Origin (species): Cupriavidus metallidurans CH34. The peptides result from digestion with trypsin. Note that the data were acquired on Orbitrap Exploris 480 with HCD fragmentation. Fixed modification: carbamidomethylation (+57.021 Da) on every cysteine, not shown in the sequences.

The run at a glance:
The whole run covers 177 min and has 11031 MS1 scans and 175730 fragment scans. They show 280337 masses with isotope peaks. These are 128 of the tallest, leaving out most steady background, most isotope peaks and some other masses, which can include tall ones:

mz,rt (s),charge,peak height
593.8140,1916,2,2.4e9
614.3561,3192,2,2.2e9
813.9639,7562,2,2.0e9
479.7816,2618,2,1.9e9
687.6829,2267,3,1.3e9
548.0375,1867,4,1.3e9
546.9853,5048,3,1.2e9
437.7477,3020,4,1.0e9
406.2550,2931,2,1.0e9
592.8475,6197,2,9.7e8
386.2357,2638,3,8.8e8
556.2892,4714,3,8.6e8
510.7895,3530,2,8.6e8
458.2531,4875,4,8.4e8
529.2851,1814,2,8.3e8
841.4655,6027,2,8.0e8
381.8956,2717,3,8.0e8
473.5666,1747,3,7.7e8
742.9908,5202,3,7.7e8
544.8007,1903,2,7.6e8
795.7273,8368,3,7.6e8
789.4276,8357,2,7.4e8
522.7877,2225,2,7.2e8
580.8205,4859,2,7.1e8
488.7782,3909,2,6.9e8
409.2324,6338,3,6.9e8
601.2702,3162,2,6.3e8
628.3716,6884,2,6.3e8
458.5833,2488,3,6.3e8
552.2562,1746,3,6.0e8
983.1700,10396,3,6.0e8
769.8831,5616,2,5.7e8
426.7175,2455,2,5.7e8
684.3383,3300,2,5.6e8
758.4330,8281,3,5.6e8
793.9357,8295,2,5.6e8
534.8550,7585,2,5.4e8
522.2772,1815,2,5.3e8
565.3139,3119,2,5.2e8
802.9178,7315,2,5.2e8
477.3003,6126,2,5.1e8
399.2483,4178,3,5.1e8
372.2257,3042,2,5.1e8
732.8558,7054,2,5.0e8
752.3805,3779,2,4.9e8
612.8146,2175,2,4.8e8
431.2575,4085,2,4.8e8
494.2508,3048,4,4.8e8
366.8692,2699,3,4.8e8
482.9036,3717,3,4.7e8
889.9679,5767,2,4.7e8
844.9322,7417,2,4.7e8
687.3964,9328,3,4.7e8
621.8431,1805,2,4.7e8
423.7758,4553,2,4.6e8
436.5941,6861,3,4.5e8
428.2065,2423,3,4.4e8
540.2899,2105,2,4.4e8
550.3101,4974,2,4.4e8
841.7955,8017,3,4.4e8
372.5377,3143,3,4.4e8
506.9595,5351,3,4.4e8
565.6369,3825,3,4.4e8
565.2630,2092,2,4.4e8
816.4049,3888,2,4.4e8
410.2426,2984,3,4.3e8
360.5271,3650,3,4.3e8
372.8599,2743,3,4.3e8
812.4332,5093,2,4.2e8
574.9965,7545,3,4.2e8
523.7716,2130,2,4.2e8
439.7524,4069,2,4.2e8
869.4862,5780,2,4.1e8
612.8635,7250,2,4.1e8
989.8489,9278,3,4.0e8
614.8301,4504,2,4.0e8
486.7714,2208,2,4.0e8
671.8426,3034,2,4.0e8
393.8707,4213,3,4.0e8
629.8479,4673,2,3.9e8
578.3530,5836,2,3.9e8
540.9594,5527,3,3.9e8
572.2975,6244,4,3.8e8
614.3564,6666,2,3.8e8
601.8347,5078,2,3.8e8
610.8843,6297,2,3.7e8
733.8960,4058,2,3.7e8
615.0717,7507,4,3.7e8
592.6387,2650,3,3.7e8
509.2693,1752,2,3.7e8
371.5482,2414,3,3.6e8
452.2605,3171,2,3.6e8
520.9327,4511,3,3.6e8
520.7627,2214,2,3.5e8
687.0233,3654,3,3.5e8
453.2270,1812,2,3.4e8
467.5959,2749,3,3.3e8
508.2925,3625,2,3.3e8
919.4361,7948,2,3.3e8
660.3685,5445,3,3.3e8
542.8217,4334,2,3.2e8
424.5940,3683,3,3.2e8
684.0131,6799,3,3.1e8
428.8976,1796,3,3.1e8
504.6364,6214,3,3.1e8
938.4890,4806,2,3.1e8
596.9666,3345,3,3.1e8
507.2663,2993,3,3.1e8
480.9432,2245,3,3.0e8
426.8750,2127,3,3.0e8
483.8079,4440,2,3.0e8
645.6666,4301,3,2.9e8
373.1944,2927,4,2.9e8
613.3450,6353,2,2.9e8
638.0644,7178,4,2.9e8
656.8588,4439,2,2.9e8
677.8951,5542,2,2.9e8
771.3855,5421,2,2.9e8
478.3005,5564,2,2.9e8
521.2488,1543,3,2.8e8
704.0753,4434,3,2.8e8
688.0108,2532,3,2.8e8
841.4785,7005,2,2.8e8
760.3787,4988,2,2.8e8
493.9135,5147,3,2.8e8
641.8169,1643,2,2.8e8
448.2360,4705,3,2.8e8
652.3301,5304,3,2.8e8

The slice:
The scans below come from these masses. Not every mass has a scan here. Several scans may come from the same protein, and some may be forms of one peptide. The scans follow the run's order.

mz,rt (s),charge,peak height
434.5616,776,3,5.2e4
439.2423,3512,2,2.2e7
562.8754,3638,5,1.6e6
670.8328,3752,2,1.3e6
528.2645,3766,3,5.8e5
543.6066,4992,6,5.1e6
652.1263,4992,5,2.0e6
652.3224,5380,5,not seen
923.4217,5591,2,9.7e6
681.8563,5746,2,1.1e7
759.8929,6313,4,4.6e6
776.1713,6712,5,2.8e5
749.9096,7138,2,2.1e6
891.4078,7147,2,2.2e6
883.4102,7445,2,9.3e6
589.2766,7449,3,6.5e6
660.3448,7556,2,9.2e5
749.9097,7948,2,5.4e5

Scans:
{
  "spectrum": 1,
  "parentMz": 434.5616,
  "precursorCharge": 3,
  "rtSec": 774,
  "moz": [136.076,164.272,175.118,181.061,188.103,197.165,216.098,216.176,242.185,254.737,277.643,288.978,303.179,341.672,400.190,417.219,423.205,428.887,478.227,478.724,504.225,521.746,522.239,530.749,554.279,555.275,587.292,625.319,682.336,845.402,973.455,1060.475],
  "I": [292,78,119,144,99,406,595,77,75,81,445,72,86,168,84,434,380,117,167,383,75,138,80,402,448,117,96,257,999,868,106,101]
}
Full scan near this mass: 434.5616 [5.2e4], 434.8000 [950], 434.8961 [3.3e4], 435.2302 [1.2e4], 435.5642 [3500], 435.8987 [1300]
Assignment: KISQYGAHNQR
Estimated confidence: 0.99
Fragment assignments: 136.076 imm Y | 175.118 y1 | 188.103 SQ-CO internal | 216.098 SQ internal | 242.185 b2 | 277.643 y4 2+ | 303.179 y2 | 341.672 y6 2+ | 400.190 y3-NH3 | 417.219 y3 | 423.205 y7 2+ | 428.887 precursor-NH3 3+ | 478.724 y8-NH3 2+ | 521.746 y9-H2O 2+ | 522.239 y9-NH3 2+ | 530.749 y9 2+ | 554.279 y4 | 555.275 b10-H2O 2+ | 587.292 y10 2+ | 625.319 y5 | 682.336 y6 | 845.402 y7 | 973.455 y8 | 1060.475 y9

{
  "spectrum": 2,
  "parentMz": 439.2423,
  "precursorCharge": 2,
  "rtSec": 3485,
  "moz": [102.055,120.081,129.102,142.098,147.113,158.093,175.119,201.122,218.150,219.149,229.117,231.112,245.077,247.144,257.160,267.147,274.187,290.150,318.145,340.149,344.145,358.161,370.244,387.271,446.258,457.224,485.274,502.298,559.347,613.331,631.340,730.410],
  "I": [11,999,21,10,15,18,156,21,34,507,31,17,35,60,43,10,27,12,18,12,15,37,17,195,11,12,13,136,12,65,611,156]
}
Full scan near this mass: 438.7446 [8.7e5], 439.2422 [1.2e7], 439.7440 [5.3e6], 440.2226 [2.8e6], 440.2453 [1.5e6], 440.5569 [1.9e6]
Assignment: FVEDLVR
Estimated confidence: 0.99
Fragment assignments: 102.055 imm E | 120.081 imm F | 158.093 y1-NH3 | 175.119 y1 | 201.122 VE-CO internal | 219.149 a2 | 229.117 VE internal | 245.077 ED internal | 247.144 b2 | 257.160 y2-NH3 | 274.187 y2 | 340.149 EDL-H2O internal | 344.145 VED internal | 358.161 EDL internal | 370.244 y3-NH3 | 387.271 y3 | 485.274 y4-NH3 | 502.298 y4 | 613.331 y5-H2O | 631.340 y5 | 730.410 y6

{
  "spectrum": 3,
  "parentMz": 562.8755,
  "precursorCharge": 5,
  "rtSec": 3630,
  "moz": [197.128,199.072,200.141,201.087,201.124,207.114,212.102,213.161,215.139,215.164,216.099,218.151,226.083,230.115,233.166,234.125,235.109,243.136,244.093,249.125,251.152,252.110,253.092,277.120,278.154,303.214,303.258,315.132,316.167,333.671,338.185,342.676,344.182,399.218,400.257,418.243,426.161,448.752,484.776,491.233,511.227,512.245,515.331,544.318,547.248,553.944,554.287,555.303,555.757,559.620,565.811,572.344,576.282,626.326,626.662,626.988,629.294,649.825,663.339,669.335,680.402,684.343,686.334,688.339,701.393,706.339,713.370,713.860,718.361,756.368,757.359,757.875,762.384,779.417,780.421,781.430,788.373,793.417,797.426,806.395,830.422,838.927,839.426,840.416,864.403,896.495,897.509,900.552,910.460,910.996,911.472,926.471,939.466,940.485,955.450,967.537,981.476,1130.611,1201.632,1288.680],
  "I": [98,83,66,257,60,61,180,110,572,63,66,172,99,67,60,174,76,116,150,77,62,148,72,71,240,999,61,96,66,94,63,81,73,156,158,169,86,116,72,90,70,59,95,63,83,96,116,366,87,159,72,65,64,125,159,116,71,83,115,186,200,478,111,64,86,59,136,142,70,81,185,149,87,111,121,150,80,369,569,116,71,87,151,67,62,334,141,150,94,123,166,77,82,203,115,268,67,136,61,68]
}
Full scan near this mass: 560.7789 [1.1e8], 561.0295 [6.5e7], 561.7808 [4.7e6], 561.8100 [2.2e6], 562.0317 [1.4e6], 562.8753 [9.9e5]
Assignment: TLEAENFESIHNHSAYAVIEHDKR
Estimated confidence: 0.99
Fragment assignments: 197.128 b2-H2O | 201.087 EA internal | 201.124 SI internal | 207.114 AY-CO internal | 213.161 VI internal | 215.139 b2 | 216.099 EN-CO internal | 226.083 EN-H2O internal | 235.109 AY internal | 243.136 LE internal | 244.093 EN internal | 249.125 FE-CO internal | 251.152 IH internal | 252.110 HN internal | 253.092 HD internal | 277.120 FE internal | 278.154 y4 2+ | 303.214 y2 | 315.132 AEN internal | 333.671 y5-H2O 2+ | 338.185 SIH internal | 342.676 y5 2+ | 344.182 b3 | 399.218 y6 2+ | 418.243 y3 | 448.752 y7 2+ | 555.303 y4 | 559.620 y14 3+ | 565.811 y9 2+ | 626.326 y16 3+ | 626.662 y16 3+ iso1 | 669.335 y17 3+ | 684.343 y5 | 713.370 y12 2+ | 718.361 y18 3+ | 756.368 y19 3+ | 779.417 y6-H2O | 797.426 y6 | 838.927 y14 2+ | 839.426 y14 2+ iso1 | 896.495 y7 | 967.537 y8 | 1130.611 y9 | 1201.632 y10 | 1288.680 y11

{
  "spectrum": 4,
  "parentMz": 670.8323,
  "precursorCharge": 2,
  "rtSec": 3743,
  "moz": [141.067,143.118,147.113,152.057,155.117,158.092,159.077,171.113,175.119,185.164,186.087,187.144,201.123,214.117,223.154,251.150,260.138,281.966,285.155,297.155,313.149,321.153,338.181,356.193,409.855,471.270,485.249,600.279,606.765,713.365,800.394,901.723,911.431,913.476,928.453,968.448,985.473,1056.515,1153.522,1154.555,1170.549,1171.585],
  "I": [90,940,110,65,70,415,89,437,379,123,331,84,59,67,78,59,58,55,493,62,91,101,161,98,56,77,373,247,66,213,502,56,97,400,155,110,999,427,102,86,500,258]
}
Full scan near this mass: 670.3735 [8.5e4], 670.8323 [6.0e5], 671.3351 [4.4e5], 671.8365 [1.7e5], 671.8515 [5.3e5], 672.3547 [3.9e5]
Assignment: AVNAGQSIDFYR
Estimated confidence: 0.99
Fragment assignments: 143.118 a2 | 158.092 y1-NH3 | 171.113 b2 | 175.119 y1 | 186.087 NA internal | 201.123 SI internal | 214.117 VN internal | 285.155 b3 | 321.153 y2-NH3 | 338.181 y2 | 356.193 b4 | 485.249 y3 | 600.279 y4 | 713.365 y5 | 800.394 y6 | 911.431 y7-NH3 | 928.453 y7 | 968.448 y8-NH3 | 985.473 y8 | 1056.515 y9 | 1153.522 y10-NH3 | 1170.549 y10

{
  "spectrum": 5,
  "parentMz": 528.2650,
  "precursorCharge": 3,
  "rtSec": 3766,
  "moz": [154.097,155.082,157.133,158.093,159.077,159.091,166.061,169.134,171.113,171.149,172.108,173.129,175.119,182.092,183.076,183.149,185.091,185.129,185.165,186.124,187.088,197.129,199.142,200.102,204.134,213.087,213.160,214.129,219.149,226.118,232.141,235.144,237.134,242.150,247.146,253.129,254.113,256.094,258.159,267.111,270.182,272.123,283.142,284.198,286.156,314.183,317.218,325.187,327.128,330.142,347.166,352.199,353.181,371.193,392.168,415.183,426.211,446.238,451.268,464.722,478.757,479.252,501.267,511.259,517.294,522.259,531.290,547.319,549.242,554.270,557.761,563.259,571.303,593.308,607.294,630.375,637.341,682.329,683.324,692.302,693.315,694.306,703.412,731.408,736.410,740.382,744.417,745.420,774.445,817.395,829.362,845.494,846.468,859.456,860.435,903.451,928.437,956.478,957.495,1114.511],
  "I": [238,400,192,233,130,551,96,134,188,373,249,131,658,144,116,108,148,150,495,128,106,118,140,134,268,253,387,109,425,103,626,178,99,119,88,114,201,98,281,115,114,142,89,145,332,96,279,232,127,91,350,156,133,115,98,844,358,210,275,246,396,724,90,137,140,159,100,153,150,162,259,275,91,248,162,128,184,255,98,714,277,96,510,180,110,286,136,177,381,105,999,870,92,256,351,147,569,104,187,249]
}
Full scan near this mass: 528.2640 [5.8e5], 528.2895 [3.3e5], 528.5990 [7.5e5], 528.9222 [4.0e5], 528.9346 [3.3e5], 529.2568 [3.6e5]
Assignment: QAAVVWVHEQMER
Estimated confidence: 0.99
Fragment assignments: 158.093 y1-NH3 | 159.091 imm W | 172.108 a2 | 175.119 y1 | 182.092 b2-H2O | 183.076 b2-NH3 | 200.102 b2 | 242.150 AAV internal | 253.129 b3-H2O | 254.113 b3-NH3 | 270.182 AVV internal | 286.156 y2-H2O | 352.199 b4-H2O | 353.181 b4-NH3 | 415.183 y6 2+ | 446.238 b8 2+ | 451.268 b5-H2O | 464.722 y7 2+ | 522.259 precursor-H2O 3+ | 549.242 y8-NH3 2+ | 557.761 y8 2+ | 563.259 y4 | 607.294 y9 2+ | 637.341 b6-H2O | 692.302 y5 | 736.410 b7-H2O | 829.362 y6 | 928.437 y7 | 1114.511 y8

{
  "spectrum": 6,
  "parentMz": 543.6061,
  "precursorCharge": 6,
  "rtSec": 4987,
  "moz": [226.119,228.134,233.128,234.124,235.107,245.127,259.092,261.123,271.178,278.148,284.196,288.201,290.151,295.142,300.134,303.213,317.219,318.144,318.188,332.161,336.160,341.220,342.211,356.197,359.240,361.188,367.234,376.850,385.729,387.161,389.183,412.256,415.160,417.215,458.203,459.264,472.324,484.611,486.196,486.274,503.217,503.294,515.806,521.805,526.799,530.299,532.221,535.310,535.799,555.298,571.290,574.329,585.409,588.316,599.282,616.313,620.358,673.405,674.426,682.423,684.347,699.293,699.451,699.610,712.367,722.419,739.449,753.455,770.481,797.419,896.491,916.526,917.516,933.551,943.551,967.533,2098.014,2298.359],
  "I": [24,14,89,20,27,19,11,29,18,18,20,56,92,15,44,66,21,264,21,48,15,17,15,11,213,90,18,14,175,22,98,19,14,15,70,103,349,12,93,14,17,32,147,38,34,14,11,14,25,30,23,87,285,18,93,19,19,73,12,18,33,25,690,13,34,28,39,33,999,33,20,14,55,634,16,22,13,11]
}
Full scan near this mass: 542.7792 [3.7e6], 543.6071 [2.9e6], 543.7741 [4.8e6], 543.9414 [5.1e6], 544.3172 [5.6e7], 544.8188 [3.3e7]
Against scan 3, the neutral mass is about 446.25 Da heavier. The peaks in common include that scan's y2, y4, y4 2+, y5, y6, y7 and y8.
Assignment: IVAYTLEAENFESIHNHSAYAVIEHDKR
Estimated confidence: 0.90
Fragment assignments: 278.148 y4 2+ | 284.196 b3 | 303.213 y2 | 530.299 b5-H2O | 555.298 y4 | 684.347 y5 | 797.419 y6 | 896.491 y7 | 967.533 y8
Another precursor seems to contribute: GPYANLIAIR [z=2] - 288.201 y2 | 318.144 b3 | 359.240 y3 | 389.183 b4 | 472.324 y4 | 585.409 y5 | 699.451 y6 | 770.481 y7 | 933.551 y8

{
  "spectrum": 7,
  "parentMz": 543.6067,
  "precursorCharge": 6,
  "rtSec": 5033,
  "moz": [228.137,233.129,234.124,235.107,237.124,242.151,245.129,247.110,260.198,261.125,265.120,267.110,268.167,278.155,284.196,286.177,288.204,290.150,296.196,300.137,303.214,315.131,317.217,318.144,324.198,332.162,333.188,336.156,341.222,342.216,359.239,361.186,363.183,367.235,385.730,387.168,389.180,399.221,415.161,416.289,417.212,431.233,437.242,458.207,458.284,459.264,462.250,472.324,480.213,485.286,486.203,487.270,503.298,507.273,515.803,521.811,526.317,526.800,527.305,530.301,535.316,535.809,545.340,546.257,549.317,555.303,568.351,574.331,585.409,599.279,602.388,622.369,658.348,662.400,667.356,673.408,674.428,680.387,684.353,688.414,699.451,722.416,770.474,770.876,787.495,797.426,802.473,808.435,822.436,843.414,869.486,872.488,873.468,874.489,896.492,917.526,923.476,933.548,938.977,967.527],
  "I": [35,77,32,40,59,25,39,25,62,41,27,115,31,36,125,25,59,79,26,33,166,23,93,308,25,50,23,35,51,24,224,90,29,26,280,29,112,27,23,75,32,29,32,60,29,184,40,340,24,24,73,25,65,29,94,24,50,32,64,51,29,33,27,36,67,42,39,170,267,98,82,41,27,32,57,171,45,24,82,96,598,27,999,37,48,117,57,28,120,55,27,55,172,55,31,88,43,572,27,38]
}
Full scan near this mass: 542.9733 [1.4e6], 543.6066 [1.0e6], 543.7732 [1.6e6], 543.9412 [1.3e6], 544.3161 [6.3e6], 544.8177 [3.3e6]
The same precursor as scan 6. Recurring here: that scan's b3, y2, y4, y4 2+, y5, y6, y7 and y8.
Assignment: IVAYTLEAENFESIHNHSAYAVIEHDKR
Estimated confidence: 0.90
Fragment assignments: 278.155 y4 2+ | 284.196 b3 | 303.214 y2 | 399.221 y6 2+ | 530.301 b5-H2O | 555.303 y4 | 684.353 y5 | 797.426 y6 | 896.492 y7 | 938.977 y16 2+ | 967.527 y8
Another precursor seems to contribute: QIVLNAGEEASVVVAK [z=3] - 242.151 b2 | 317.217 y3 | 341.222 b3 | 416.289 y4 | 568.351 b5 | 602.388 y6 | 802.473 y8

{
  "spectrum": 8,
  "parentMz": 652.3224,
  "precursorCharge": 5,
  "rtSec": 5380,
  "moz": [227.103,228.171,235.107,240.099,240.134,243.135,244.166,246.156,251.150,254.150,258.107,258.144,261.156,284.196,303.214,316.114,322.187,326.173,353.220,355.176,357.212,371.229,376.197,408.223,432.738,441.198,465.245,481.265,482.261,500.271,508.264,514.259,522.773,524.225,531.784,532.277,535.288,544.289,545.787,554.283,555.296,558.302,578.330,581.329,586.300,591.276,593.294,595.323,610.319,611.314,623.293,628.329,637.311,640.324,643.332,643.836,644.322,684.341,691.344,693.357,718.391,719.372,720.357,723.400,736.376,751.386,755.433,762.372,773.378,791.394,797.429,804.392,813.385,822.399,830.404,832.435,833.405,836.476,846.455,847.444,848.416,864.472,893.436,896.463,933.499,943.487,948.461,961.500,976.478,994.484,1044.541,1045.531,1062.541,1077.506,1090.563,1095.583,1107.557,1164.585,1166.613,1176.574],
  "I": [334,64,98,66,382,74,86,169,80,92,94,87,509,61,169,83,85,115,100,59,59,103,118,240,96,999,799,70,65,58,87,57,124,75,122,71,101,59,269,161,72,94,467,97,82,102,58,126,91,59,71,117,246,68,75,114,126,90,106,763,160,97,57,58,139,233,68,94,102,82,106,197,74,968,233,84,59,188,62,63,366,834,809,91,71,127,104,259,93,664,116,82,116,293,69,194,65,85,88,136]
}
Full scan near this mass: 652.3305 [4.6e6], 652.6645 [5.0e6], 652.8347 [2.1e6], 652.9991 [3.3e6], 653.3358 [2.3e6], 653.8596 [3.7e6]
Assignment: IVAYTLEAENFESIHN[Deamidated]HSAYAVIEHDKR
Estimated confidence: 0.35
Could also be: IVAYTLEAEN[Deamidated]FESIHNHSAYAVIEHDKR 0.10; other 0.55
Fragment assignments for the leading candidate: 284.196 b3 | 303.214 y2 | 514.259 y13 3+ | 555.296 y4 | 684.341 y5 | 762.372 y13-NH3 2+ | 797.429 y6 | 830.404 y14-H2O 2+ | 976.478 b17-H2O 2+ | 1077.506 y18 2+

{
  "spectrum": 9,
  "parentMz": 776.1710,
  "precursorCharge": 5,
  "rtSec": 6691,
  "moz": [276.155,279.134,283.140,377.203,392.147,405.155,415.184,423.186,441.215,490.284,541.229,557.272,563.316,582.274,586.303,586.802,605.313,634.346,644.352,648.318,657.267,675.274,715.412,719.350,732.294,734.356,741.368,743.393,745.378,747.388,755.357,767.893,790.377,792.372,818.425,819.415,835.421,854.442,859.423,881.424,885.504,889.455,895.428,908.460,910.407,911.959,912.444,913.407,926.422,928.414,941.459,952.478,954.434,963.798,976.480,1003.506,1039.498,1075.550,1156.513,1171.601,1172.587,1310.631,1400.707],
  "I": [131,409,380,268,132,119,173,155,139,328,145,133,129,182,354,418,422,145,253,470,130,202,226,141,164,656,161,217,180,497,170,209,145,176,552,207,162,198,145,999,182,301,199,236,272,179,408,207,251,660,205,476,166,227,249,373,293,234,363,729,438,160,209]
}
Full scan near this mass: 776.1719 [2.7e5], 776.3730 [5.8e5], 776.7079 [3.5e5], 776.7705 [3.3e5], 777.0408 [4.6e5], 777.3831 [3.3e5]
Assignment: none found

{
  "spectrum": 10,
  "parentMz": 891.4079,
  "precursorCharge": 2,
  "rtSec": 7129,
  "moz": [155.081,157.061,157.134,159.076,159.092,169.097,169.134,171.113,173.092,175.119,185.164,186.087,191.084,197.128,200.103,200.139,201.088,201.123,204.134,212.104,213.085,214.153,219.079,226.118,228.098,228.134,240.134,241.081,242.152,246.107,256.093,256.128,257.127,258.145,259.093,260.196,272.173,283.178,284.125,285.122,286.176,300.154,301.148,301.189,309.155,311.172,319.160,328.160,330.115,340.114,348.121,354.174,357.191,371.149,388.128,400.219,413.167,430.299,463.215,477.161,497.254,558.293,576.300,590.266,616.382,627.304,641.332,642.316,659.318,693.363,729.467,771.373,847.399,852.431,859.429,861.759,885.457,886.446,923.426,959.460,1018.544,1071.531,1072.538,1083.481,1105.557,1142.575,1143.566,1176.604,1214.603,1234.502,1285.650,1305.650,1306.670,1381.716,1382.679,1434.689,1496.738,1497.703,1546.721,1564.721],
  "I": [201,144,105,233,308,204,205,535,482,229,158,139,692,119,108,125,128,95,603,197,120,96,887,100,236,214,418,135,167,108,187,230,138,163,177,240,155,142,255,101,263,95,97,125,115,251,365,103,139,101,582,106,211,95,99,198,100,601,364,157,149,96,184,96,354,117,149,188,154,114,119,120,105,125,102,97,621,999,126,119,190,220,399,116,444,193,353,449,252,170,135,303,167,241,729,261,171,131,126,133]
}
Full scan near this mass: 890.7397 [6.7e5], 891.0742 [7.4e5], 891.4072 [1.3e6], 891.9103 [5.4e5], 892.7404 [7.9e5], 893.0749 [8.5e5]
Assignment: M[Oxidation]AEEEASCELWGLLK
Estimated confidence: 0.99
Fragment assignments: 155.081 b2-CH4SO | 159.092 imm W | 191.084 a2 | 219.079 b2 | 260.196 y2 | 284.125 b3-CH4SO | 330.115 b3-H2O | 348.121 b3 | 357.191 LWG internal | 413.167 b4-CH4SO | 430.299 y4 | 477.161 b4 | 616.382 y5 | 729.467 y6 | 1018.544 y8 | 1105.557 y9 | 1176.604 y10 | 1305.650 y11 | 1434.689 y12 | 1546.721 y13-NH3

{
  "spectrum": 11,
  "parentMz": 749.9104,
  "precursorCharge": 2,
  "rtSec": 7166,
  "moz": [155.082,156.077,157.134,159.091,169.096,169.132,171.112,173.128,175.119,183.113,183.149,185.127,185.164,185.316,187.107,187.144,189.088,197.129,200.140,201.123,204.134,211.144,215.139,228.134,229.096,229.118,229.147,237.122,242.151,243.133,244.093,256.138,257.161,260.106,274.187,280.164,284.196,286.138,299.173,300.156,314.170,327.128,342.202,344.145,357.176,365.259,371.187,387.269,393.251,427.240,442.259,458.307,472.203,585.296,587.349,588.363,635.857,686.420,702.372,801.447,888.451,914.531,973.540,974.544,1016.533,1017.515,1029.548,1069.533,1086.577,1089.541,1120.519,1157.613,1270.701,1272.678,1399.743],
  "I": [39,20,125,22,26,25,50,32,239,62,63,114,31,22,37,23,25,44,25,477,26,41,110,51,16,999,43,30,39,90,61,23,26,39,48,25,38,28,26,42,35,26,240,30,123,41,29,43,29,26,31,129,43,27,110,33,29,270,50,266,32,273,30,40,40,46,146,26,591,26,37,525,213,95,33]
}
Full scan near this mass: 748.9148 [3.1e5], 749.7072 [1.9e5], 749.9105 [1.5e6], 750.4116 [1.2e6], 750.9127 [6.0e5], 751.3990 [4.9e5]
Assignment: VELAGDLDVEALVR
Estimated confidence: 0.99
Fragment assignments: 157.134 LA-CO internal | 175.119 y1 | 185.127 LA internal | 201.123 a2 | 215.139 EL-CO internal | 229.118 b2 | 242.151 LAG internal | 243.133 EL internal | 244.093 AGD internal | 257.161 y2-NH3 | 274.187 y2 | 284.196 ALV internal | 286.138 GDL internal | 300.156 VEA internal | 314.170 ELA internal | 342.202 b3 | 344.145 DLD internal | 357.176 LAGD internal | 387.269 y3 | 458.307 y4 | 587.349 y5 | 635.857 y12 2+ | 686.420 y6 | 801.447 y7 | 914.531 y8 | 1029.548 y9 | 1086.577 y10 | 1157.613 y11 | 1270.701 y12 | 1399.743 y13

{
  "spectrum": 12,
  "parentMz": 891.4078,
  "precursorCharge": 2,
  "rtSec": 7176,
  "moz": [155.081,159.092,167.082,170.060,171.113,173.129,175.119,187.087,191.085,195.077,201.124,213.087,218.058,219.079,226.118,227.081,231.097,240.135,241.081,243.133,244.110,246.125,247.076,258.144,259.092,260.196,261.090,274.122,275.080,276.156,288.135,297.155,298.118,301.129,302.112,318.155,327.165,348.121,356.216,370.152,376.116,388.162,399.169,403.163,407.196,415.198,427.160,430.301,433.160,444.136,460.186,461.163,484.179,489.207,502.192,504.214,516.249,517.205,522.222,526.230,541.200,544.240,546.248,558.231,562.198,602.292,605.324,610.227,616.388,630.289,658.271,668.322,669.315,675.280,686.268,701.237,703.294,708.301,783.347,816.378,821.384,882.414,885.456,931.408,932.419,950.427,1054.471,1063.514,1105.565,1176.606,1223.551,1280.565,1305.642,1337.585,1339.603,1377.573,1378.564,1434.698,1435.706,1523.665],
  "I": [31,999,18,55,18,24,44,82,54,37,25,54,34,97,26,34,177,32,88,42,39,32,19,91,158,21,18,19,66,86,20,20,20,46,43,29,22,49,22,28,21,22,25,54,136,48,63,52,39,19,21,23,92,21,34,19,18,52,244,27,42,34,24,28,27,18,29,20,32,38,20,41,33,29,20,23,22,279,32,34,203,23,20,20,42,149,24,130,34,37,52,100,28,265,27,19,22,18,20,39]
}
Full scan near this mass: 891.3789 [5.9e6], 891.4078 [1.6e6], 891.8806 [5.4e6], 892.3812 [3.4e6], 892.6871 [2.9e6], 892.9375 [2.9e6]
The same precursor as scan 10. The peaks in common include scan 10's b2, b3, y2, y4, y9, y10, y11 and y12.
Assignment: M[Oxidation]AEEEASCELWGLLK
Estimated confidence: 0.99
Fragment assignments: 155.081 b2-CH4SO | 159.092 imm W | 191.085 a2 | 219.079 b2 | 260.196 y2 | 348.121 b3 | 403.163 CEL internal | 430.301 y4 | 1105.565 y9 | 1176.606 y10 | 1305.642 y11 | 1434.698 y12 | 1435.706 y12 iso1
Another precursor seems to contribute: EEWGGCLELWDMEK [z=2] - 259.092 b2 | 276.156 y2 | 407.196 y3 | 502.192 b4 | 522.222 y4 | 708.301 y5 | 821.384 y6 | 950.427 y7 | 1063.514 y8 | 1280.565 y10 | 1337.585 y11 | 1523.665 y12

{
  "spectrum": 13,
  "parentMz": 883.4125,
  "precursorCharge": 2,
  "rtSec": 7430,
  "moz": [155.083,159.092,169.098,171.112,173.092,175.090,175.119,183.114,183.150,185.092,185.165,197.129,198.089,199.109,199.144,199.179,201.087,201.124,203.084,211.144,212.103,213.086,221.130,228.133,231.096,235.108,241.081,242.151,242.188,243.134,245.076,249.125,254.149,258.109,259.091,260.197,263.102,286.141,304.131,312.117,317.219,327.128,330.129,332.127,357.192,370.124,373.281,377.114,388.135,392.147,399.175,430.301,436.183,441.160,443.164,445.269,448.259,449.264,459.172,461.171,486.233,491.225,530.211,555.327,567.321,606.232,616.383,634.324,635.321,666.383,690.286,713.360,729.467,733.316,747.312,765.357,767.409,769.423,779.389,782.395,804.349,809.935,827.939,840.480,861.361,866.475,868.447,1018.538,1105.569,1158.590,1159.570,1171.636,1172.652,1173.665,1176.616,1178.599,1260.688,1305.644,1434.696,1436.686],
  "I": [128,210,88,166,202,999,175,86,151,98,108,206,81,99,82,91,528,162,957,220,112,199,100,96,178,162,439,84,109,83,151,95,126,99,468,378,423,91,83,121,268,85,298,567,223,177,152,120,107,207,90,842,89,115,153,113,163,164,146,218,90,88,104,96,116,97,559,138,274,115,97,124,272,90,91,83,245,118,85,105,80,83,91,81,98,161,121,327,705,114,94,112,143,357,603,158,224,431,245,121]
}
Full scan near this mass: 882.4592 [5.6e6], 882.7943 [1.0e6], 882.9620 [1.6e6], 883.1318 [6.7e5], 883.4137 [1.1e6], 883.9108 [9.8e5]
Relative to scan 12, this peptide measures about 15.99 Da lighter. Shared peaks include scan 12's y2, y4, y9, y10, y11 and y12. Shifted by that mass: scan 12's b2 to 203.084, b3 to 332.127.
Assignment: MAEEEASCELWGLLK
Estimated confidence: 0.99
Fragment assignments: 159.092 imm W | 175.090 a2 | 203.084 b2 | 242.188 y2-H2O | 260.197 y2 | 304.131 a3 | 312.117 AEE-H2O internal | 330.129 AEE internal | 332.127 b3 | 357.192 LWG internal | 370.124 EEE-H2O internal | 373.281 y3 | 377.114 SCE internal | 388.135 EEE internal | 430.301 y4 | 443.164 b4-H2O | 459.172 AEEE internal | 461.171 b4 | 486.233 ELWG internal | 616.383 y5 | 729.467 y6 | 1018.538 y8 | 1105.569 y9 | 1158.590 y10-H2O | 1159.570 y10-NH3 | 1176.616 y10 | 1305.644 y11 | 1434.696 y12

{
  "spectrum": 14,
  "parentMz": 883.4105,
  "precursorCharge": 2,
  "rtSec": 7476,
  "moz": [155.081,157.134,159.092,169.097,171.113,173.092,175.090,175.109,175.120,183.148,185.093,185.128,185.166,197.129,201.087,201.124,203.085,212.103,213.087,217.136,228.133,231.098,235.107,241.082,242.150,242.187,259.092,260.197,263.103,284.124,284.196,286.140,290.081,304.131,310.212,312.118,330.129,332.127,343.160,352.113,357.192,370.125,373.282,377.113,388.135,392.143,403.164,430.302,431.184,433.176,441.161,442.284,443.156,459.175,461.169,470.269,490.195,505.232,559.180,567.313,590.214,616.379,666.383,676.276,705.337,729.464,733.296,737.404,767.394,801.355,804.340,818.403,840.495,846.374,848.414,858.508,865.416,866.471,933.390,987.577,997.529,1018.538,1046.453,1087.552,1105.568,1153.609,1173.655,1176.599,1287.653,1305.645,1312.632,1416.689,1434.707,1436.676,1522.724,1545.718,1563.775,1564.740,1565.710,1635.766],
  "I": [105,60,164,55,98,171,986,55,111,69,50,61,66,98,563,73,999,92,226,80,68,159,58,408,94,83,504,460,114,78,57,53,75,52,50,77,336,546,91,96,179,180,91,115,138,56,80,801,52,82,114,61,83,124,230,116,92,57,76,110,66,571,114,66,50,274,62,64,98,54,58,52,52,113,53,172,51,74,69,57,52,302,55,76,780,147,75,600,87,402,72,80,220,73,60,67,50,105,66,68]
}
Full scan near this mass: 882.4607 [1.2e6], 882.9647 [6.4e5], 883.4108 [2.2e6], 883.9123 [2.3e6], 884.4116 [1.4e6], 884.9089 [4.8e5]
The same precursor as scan 13. Shared peaks include scan 13's y4, y5, y6, y8, y9, y10, y11 and y12.
Assignment: MAEEEASCELWGLLK
Estimated confidence: 0.99
Fragment assignments: 159.092 imm W | 171.113 GL internal | 173.092 AE-CO internal | 175.090 a2 | 201.087 AE internal | 203.085 b2 | 231.098 EE-CO internal | 241.082 EE-H2O internal | 242.187 y2-H2O | 259.092 EE internal | 260.197 y2 | 284.196 GLL internal | 290.081 CE internal | 304.131 a3 | 312.118 AEE-H2O internal | 330.129 AEE internal | 332.127 b3 | 357.192 LWG internal | 370.125 EEE-H2O internal | 373.282 y3 | 377.113 SCE internal | 388.135 EEE internal | 403.164 CEL internal | 430.302 y4 | 433.176 a4 | 443.156 b4-H2O | 459.175 AEEE internal | 461.169 b4 | 490.195 SCEL internal | 590.214 b5 | 616.379 y5 | 729.464 y6 | 840.495 y7-H2O | 858.508 y7 | 1018.538 y8 | 1087.552 y9-H2O | 1105.568 y9 | 1176.599 y10 | 1287.653 y11-H2O | 1305.645 y11 | 1416.689 y12-H2O | 1434.707 y12 | 1545.718 y13-H2O

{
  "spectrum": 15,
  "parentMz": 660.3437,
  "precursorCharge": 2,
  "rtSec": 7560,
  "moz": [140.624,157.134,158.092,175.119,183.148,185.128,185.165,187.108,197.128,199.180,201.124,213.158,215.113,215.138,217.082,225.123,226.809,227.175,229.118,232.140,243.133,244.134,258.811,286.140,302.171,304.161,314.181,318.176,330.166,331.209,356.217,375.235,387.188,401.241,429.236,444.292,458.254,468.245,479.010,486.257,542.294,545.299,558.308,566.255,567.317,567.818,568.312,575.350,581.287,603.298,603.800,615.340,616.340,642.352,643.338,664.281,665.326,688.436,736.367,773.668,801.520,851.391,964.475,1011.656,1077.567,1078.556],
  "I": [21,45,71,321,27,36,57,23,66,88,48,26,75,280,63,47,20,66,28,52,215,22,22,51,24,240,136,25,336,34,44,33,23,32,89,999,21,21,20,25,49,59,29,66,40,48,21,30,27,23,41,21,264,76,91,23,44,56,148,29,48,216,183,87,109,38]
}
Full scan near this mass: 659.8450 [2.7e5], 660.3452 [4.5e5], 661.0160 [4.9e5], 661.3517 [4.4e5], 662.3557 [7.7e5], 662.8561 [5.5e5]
Assignment: ELLLDAVFDER
Estimated confidence: 0.99
Fragment assignments: 158.092 y1-NH3 | 175.119 y1 | 215.138 a2 | 225.123 b2-H2O | 243.133 b2 | 286.140 DAV internal | 304.161 y2 | 356.217 b3 | 566.255 y4 | 665.326 y5 | 736.367 y6 | 851.391 y7 | 964.475 y8 | 1077.567 y9

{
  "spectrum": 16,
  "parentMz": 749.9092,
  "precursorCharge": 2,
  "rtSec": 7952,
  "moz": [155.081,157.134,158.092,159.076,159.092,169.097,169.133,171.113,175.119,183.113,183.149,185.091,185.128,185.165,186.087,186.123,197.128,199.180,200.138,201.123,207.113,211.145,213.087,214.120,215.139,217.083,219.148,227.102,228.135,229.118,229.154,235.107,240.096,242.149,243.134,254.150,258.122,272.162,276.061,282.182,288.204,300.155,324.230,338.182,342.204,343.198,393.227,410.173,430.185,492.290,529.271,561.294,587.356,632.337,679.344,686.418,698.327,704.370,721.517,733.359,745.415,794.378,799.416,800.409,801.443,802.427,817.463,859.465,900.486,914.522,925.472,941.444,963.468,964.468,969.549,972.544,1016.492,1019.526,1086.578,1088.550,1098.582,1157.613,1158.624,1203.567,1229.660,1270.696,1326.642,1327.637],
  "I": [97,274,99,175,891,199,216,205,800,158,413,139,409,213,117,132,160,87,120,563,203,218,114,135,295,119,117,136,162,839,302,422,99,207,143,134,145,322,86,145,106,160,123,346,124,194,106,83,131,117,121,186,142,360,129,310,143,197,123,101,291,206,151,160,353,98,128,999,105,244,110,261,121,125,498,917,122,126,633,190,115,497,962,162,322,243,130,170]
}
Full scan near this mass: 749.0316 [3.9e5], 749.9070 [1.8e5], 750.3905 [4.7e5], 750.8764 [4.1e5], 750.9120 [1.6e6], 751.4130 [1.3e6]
Same precursor as scan 11, but 13 min later. Recurring here: that scan's y1, y5, y6, y7, y8, y10, y11 and y12.
Assignment: VELAGDLDVEALVR
Estimated confidence: 0.99
Fragment assignments: 158.092 y1-NH3 | 175.119 y1 | 201.123 a2 | 229.118 b2 | 242.149 LAG internal | 300.155 VEA internal | 342.204 b3 | 587.356 y5 | 686.418 y6 | 801.443 y7 | 914.522 y8 | 1086.578 y10 | 1157.613 y11 | 1270.696 y12

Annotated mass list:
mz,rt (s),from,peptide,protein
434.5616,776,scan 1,KISQYGAHNQR,folE2-2
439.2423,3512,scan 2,FVEDLVR,folE2-2
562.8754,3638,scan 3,TLEAENFESIHNHSAYAVIEHDKR,folE2-2
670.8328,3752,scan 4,AVNAGQSIDFYR,hns
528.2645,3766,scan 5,QAAVVWVHEQMER,hns
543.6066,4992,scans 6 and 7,IVAYTLEAENFESIHNHSAYAVIEHDKR,folE2-2
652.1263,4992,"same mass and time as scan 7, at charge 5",IVAYTLEAENFESIHNHSAYAVIEHDKR,folE2-2
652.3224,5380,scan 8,IVAYTLEAENFESIHN[Deamidated]HSAYAVIEHDKR (only a guess),"folE2-2, if the peptide is right"
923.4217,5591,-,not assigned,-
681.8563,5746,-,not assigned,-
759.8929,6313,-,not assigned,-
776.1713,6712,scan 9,not assigned,-
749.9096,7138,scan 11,VELAGDLDVEALVR,folE2-2
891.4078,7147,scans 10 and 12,M[Oxidation]AEEEASCELWGLLK,folE2-2
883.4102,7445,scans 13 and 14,MAEEEASCELWGLLK,folE2-2
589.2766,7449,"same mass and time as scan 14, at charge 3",MAEEEASCELWGLLK,folE2-2
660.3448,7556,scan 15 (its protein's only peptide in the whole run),ELLLDAVFDER,"Transcriptional regulator, TetR-family (Q1LRI9) (rests on one peptide)"
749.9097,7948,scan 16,VELAGDLDVEALVR,folE2-2

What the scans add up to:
- Scans 1, 2, 3, 6, 7, 10, 11, 12, 13, 14 and 16: 6 peptides of GTP cyclohydrolase FolE2 2 (folE2-2, Q1LK35). These scans cover residues 158-168, 175-203, 220-226 and 238-265 of its 267 residues. Scan 8 may belong here too.
- Scans 4 and 5: 2 peptides of Histone-like nucleoid-structuring protein H-NS (hns, Q1LEU9). These scans cover residues 9-21 and 86-97 of its 99 residues.